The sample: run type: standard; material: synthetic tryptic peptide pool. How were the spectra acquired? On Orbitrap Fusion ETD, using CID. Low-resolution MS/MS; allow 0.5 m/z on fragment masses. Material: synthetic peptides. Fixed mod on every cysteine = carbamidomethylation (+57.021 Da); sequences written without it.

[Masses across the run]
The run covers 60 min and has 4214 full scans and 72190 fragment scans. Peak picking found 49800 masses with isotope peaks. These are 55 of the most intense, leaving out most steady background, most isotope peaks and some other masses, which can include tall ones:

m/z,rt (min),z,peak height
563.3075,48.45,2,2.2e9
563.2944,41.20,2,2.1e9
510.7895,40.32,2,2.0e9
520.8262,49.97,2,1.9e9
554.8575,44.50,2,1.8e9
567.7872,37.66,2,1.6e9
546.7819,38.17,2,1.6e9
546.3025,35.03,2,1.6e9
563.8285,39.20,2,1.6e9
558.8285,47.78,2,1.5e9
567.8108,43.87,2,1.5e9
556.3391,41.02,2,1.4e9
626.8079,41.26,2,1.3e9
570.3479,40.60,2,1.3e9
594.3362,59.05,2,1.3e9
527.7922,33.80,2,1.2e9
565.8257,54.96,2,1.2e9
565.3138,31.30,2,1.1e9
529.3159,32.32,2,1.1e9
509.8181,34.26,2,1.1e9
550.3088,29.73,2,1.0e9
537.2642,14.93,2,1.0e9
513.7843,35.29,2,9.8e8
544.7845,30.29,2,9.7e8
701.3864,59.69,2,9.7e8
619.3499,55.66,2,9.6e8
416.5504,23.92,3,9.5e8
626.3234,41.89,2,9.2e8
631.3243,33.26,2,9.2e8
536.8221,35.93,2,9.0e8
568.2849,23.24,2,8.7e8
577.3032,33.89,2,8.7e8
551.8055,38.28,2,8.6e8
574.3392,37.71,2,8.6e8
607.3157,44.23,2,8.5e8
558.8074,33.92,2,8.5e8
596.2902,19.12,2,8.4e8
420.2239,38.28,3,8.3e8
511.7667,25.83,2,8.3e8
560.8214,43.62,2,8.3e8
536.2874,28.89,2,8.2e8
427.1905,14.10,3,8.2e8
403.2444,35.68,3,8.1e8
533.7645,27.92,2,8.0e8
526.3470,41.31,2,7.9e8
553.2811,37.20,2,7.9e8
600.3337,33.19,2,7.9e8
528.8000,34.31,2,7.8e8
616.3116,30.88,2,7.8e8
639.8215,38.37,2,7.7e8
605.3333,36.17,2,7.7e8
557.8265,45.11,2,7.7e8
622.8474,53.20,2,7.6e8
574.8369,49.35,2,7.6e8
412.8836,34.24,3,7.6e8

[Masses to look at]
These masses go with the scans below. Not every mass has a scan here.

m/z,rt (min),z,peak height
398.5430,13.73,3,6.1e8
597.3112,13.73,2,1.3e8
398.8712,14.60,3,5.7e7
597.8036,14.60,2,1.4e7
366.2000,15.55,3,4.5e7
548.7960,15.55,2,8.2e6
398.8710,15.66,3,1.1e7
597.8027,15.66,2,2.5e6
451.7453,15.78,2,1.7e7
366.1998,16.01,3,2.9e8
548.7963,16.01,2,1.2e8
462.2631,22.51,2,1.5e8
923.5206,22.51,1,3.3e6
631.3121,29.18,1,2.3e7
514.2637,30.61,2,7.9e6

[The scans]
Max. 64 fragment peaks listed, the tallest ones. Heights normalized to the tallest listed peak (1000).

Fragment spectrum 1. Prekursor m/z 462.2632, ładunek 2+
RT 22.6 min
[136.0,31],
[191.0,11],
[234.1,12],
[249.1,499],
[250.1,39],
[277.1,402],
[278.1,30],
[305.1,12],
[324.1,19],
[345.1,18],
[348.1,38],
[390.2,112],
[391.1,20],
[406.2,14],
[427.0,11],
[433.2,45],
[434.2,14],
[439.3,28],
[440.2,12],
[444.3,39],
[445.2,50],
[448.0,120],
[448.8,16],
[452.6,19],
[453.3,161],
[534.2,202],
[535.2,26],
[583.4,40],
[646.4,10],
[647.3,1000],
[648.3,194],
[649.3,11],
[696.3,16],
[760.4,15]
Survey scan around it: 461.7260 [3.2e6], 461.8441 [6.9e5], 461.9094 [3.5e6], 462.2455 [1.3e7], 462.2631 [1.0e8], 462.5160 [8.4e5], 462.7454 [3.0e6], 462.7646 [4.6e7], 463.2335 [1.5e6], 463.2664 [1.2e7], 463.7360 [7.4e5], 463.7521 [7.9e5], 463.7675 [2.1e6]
Top hit: YIIAGTASK (very strong)
Interpreted peaks: y2 234.1, y3 305.1, y6 534.2, y7 647.3, b2 277.1, b3 390.2, y5-H2O 445.2, b4-NH3 444.3, a2 249.1, a4 433.2, p-H2O++ 453.3, b3 13C 391.1, y6 13C 535.2, y7 13C 648.3

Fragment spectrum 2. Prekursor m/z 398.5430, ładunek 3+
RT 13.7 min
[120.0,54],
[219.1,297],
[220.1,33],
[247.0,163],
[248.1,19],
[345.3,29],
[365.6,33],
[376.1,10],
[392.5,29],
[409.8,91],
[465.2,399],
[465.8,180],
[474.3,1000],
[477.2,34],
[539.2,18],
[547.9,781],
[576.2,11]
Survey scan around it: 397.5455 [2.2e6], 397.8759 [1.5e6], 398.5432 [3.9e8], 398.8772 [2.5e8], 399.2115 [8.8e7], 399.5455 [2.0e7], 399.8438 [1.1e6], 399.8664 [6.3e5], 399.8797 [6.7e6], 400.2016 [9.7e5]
Top hit: VFENKVNSEK (very strong)
Interpreted peaks: y4 477.2, y5 576.2, y7++ 409.8, y8++ 474.3, y9++ 547.9, y9+++ 365.6, b2 247.0, b3 376.1, y8-H2O++ 465.2, a2 219.1, p-H2O+++ 392.5, imm(F) 120.0

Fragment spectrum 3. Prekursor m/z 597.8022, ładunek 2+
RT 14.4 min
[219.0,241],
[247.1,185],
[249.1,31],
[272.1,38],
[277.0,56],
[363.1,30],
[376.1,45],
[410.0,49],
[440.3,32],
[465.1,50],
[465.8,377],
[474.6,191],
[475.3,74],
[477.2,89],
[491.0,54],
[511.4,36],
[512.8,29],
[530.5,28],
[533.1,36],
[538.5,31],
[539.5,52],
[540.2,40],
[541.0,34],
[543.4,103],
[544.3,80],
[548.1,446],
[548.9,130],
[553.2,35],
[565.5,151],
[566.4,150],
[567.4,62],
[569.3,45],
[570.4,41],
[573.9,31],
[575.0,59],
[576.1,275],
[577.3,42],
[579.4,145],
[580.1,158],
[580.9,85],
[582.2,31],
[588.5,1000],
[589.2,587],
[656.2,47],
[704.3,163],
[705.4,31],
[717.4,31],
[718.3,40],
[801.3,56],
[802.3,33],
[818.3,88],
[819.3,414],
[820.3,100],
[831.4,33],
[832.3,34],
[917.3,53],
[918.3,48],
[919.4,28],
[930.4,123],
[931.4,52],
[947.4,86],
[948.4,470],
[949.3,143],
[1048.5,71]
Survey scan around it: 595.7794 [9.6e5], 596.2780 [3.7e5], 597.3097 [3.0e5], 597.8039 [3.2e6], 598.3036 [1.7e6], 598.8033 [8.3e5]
Relative to scan 2, the neutral mass is about 0.98 Da heavier. The peaks in common include that scan's b2, b3, y4, y5, y8++ and y9++.
Top hit: VFEN[+0.9840]KVNSEK (very strong)
Interpreted peaks: y3 363.1, y4 477.2, y5 576.1, y6 704.3, y7 819.3, y8 948.4, y8++ 474.6, y9++ 548.1, b2 247.1, b3 376.1, b4 491.0, b6 718.3, b7 832.3, b8 919.4, b9 1048.5, y7-H2O 801.3, y8-H2O 930.4, y8-H2O++ 465.8, a2 219.0, p-H2O++ 588.5, y5 13C 577.3, y6 13C 705.4, y7 13C 820.3, y8 13C 949.3

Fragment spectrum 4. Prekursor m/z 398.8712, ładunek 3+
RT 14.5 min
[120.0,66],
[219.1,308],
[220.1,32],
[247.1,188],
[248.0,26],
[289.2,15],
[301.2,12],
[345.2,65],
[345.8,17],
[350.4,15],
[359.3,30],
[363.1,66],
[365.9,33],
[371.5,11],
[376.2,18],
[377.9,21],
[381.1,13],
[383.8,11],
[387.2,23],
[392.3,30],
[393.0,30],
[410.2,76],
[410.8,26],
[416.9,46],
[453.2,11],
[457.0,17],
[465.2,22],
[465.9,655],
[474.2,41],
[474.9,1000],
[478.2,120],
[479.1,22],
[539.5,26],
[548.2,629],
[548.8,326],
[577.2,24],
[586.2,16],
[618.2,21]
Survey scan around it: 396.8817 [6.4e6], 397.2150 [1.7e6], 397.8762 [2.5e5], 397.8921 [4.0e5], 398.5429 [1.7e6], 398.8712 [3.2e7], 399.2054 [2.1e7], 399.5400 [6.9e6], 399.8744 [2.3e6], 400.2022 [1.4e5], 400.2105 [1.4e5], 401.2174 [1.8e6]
The same neutral mass as scan 3, in a different charge state and at about the same time. A modification may sit on another residue here, which would move the fragments between the two sites. Recurring here: scan 3's b2, y3, y8++ and y9++.
Top hit: VFENKVN[+0.9840]SEK (very strong)
Interpreted peaks: y3 363.1, y4 478.2, y5 577.2, y7++ 410.2, y8++ 474.9, y9++ 548.2, b2 247.1, b5 618.2, b6++ 359.3, b7++ 416.9, y3-H2O 345.2, y8-H2O++ 465.9, a2 219.1, imm(F) 120.0, y4 13C 479.1

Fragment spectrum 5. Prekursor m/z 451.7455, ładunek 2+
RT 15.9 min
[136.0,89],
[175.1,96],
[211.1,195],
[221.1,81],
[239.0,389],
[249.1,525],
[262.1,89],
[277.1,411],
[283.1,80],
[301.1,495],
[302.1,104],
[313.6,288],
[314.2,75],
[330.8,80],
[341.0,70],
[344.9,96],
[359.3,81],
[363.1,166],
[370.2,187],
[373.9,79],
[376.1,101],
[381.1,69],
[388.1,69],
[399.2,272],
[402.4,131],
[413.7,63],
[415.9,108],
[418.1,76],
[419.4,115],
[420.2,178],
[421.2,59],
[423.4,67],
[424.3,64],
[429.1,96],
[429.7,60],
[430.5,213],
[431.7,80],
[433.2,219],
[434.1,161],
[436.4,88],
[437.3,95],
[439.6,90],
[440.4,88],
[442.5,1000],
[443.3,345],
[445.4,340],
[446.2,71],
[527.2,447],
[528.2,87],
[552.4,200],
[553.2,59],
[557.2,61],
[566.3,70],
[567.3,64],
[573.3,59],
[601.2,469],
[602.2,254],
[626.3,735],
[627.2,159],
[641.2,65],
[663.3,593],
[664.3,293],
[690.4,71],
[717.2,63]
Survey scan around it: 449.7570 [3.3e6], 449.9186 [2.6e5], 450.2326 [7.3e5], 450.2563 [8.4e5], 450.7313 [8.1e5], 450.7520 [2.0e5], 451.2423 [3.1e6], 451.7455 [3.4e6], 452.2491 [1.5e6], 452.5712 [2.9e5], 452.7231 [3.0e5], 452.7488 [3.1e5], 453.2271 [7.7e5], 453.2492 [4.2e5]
Top hit: YLVQHSR (very strong)
Interpreted peaks: y1 175.1, y2 262.1, y3 399.2, y4 527.2, y5 626.3, y6++ 370.2, b2 277.1, b3 376.1, b5 641.2, y3-H2O 381.1, a2 249.1, p-H2O++ 442.5, y4 13C 528.2, y5 13C 627.2

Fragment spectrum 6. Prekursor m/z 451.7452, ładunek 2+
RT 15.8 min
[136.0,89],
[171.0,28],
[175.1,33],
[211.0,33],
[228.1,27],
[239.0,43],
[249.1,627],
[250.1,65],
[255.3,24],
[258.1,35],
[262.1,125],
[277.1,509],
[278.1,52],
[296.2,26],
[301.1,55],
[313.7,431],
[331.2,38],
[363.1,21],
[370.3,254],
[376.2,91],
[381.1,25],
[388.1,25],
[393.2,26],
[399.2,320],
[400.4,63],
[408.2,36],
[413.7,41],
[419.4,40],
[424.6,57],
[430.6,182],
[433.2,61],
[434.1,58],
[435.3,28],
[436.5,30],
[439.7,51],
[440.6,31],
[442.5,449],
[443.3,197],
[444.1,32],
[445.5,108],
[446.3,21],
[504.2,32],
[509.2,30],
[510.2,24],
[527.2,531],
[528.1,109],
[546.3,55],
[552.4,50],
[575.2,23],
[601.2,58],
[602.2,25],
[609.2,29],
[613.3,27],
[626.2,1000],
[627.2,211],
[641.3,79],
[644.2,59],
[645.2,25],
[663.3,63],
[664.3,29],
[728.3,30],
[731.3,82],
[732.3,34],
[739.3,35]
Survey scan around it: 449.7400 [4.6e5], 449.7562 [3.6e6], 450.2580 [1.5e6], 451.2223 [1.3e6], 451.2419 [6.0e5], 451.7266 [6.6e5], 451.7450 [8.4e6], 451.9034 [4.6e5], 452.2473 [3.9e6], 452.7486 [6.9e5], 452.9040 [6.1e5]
Same precursor as scan 5 and at about the same time. Shared peaks include that scan's b3, b5, y1, y2, y3, y4, y5 and y6++.
Top hit: YLVQHSR (very strong)
Interpreted peaks: y1 175.1, y2 262.1, y3 399.2, y4 527.2, y5 626.2, y5++ 313.7, y6++ 370.3, b2 277.1, b3 376.2, b4 504.2, b5 641.3, b6 728.3, y3-H2O 381.1, y4-H2O 509.2, y5-NH3 609.2, a2 249.1, p-H2O++ 442.5, y3 13C 400.4, y4 13C 528.1, y5 13C 627.2

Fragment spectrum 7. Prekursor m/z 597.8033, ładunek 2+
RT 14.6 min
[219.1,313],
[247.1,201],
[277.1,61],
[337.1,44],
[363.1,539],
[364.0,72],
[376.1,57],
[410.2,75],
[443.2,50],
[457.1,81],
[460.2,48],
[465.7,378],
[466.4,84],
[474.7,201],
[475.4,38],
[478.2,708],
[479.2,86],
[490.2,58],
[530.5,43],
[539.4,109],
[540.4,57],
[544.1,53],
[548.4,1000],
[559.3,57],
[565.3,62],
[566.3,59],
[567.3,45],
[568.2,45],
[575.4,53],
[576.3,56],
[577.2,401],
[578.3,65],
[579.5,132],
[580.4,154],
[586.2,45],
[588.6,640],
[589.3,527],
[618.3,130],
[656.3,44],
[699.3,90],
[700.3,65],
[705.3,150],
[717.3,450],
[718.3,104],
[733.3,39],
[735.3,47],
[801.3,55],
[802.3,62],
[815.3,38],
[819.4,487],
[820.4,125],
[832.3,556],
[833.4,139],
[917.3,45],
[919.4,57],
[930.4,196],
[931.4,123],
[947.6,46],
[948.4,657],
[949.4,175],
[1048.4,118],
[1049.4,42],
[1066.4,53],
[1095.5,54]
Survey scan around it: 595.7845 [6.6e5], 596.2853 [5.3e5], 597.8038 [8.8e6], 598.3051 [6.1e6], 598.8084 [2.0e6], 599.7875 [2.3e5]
The same neutral mass as scan 4, at another charge and at about the same time. Recurring here: scan 4's b2, b5, y3, y4, y5, y7++, y8++ and y9++.
Top hit: VFENKVN[+0.9840]SEK (very strong)
Interpreted peaks: y3 363.1, y4 478.2, y5 577.2, y6 705.3, y7 819.4, y7++ 410.2, y8 948.4, y8++ 474.7, y9 1095.5, y9++ 548.4, b2 247.1, b3 376.1, b4 490.2, b5 618.3, b6 717.3, b7 832.3, b8 919.4, b9 1048.4, y5-H2O 559.3, y7-H2O 801.3, y7-NH3 802.3, y8-H2O 930.4, y9-H2O++ 539.4, b6-H2O 699.3, b7-NH3 815.3, a2 219.1, p-H2O++ 588.6, y3 13C 364.0, y4 13C 479.2, y5 13C 578.3, b6 13C 718.3, y7 13C 820.4, b7 13C 833.4, y8 13C 949.4, b9 13C 1049.4

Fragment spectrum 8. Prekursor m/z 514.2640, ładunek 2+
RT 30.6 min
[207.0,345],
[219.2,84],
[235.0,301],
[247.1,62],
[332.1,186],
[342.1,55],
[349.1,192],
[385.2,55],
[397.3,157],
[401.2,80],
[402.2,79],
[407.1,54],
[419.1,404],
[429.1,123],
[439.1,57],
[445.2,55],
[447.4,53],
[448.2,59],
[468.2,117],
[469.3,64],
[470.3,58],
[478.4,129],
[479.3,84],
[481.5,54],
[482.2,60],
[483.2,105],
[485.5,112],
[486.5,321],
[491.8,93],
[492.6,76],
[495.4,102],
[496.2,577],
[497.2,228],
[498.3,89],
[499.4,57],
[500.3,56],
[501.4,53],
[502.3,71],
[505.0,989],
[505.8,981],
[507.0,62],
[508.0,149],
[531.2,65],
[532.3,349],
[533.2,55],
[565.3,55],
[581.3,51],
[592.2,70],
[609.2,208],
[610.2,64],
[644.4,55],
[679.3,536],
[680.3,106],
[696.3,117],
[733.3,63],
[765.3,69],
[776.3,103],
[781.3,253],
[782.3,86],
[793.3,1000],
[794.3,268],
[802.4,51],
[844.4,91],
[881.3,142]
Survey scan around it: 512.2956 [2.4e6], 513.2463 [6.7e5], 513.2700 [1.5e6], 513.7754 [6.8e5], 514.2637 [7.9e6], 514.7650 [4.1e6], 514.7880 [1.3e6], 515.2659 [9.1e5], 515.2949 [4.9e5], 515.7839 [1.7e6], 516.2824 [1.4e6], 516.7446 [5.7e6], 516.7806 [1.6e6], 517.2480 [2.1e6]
Top hit: AYNFLSGQK (very strong)
Interpreted peaks: y3 332.1, y4 419.1, y5 532.3, y6 679.3, y7 793.3, y7++ 397.3, b2 235.0, b3 349.1, b4 496.2, b5 609.2, b6 696.3, b8 881.3, y4-H2O 401.2, y7-NH3 776.3, b5-NH3 592.2, a2 207.0, a4 468.2, a5 581.3, p-H2O++ 505.0, b4 13C 497.2, y5 13C 533.2, b5 13C 610.2, y6 13C 680.3, y7 13C 794.3

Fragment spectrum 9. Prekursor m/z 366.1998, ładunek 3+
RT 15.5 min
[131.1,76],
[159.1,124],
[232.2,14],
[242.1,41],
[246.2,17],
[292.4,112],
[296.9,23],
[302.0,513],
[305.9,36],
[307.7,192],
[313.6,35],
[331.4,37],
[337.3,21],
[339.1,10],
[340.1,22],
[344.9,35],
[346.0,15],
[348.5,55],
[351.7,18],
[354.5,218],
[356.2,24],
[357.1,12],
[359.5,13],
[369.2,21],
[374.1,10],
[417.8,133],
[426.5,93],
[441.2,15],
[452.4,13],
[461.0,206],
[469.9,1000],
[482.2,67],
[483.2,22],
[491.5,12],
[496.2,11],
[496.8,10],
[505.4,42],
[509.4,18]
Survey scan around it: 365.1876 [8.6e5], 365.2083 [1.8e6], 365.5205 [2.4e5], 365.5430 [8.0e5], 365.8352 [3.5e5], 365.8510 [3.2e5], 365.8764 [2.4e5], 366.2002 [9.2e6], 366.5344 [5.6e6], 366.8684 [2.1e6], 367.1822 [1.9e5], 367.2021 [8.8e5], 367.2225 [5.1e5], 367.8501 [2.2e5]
Top hit: SASQLQIHGR (very strong)
Interpreted peaks: y3 369.2, y4 482.2, y5++ 305.9, y7++ 426.5, y8++ 469.9, y9++ 505.4, b2 159.1, y8-H2O++ 461.0, a2 131.1, y4 13C 483.2

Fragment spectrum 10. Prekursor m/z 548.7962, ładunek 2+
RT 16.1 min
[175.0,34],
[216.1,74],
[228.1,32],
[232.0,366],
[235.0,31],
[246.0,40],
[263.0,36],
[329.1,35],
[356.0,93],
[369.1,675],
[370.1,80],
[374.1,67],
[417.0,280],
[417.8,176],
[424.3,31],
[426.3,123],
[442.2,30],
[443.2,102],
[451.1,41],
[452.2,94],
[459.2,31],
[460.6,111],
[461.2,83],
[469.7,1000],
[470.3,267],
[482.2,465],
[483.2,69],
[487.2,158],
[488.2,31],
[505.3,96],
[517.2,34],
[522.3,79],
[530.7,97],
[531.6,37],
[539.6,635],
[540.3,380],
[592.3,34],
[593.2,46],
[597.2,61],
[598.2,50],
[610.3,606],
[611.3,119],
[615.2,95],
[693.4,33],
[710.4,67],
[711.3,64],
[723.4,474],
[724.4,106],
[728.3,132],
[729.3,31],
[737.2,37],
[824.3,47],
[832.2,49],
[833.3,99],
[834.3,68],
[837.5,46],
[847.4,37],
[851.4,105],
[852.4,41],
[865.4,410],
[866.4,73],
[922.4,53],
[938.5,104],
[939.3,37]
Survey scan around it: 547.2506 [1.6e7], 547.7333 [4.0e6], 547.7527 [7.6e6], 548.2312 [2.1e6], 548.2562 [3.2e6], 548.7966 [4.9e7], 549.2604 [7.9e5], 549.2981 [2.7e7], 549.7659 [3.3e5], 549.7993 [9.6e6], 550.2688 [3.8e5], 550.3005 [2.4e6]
Same neutral mass as scan 9, in a different charge state. Recurring here: that scan's y3, y4, y7++, y8++ and y9++.
Top hit: SASQLQIHGR (very strong)
Interpreted peaks: y1 175.0, y2 232.0, y3 369.1, y4 482.2, y5 610.3, y6 723.4, y7 851.4, y7++ 426.3, y8 938.5, y8++ 469.7, y9++ 505.3, b3 246.0, b4 374.1, b5 487.2, b6 615.2, b7 728.3, b8 865.4, b9 922.4, y5-H2O 592.3, y5-NH3 593.2, b3-H2O 228.1, b4-H2O 356.0, b6-H2O 597.2, b7-H2O 710.4, b8-H2O 847.4, a5 459.2, p-H2O++ 539.6, y3 13C 370.1, y4 13C 483.2, b5 13C 488.2, y5 13C 611.3, y6 13C 724.4, b7 13C 729.3, y7 13C 852.4, b8 13C 866.4, y8 13C 939.3

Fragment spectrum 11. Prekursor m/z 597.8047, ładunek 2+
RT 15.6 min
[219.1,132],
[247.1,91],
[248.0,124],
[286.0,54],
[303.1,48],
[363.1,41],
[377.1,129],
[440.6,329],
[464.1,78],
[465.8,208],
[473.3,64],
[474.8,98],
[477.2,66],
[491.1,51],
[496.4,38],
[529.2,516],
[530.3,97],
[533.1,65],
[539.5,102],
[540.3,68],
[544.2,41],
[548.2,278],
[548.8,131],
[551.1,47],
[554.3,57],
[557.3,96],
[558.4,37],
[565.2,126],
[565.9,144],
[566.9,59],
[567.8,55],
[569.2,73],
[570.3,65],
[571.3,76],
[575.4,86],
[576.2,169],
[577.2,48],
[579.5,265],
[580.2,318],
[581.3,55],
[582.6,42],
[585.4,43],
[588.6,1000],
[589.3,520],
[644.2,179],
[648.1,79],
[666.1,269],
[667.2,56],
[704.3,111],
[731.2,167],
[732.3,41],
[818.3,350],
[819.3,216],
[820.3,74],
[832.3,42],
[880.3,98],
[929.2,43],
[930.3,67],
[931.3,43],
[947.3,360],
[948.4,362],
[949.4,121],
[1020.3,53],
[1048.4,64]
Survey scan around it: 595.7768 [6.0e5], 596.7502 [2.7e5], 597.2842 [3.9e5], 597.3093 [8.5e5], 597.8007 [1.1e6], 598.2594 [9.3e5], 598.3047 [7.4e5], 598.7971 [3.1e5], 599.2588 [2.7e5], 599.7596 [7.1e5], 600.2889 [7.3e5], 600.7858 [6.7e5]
The same precursor as scan 7. A modification may sit on another residue here, which would move the fragments between the two sites. Shared peaks include scan 7's b2, b7, b9, y3, y8, y8++ and y9++.
Top hit: VFEN[+0.9840]KVNSEK (strong)
Interpreted peaks: y3 363.1, y4 477.2, y5 576.2, y6 704.3, y8 948.4, y8++ 474.8, y9++ 548.2, b2 247.1, b4 491.1, b7 832.3, b9 1048.4, y8-H2O 930.3, y8-H2O++ 465.8, b4-H2O 473.3, a2 219.1, p-H2O++ 588.6, y5 13C 577.2, y8 13C 949.4

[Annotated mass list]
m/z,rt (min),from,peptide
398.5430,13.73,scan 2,VFENKVNSEK
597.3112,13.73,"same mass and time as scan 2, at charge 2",VFENKVNSEK
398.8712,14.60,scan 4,VFENKVN[+0.9840]SEK
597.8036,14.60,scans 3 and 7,VFENKVN[+0.9840]SEK
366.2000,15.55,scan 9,SASQLQIHGR
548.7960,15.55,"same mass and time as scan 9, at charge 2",SASQLQIHGR
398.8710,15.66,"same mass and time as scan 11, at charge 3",VFEN[+0.9840]KVNSEK
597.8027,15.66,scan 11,VFEN[+0.9840]KVNSEK
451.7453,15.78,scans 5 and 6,YLVQHSR
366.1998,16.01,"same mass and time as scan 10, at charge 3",SASQLQIHGR
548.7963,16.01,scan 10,SASQLQIHGR
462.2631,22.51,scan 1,YIIAGTASK
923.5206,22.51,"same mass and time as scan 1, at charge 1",YIIAGTASK
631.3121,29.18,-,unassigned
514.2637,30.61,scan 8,AYNFLSGQK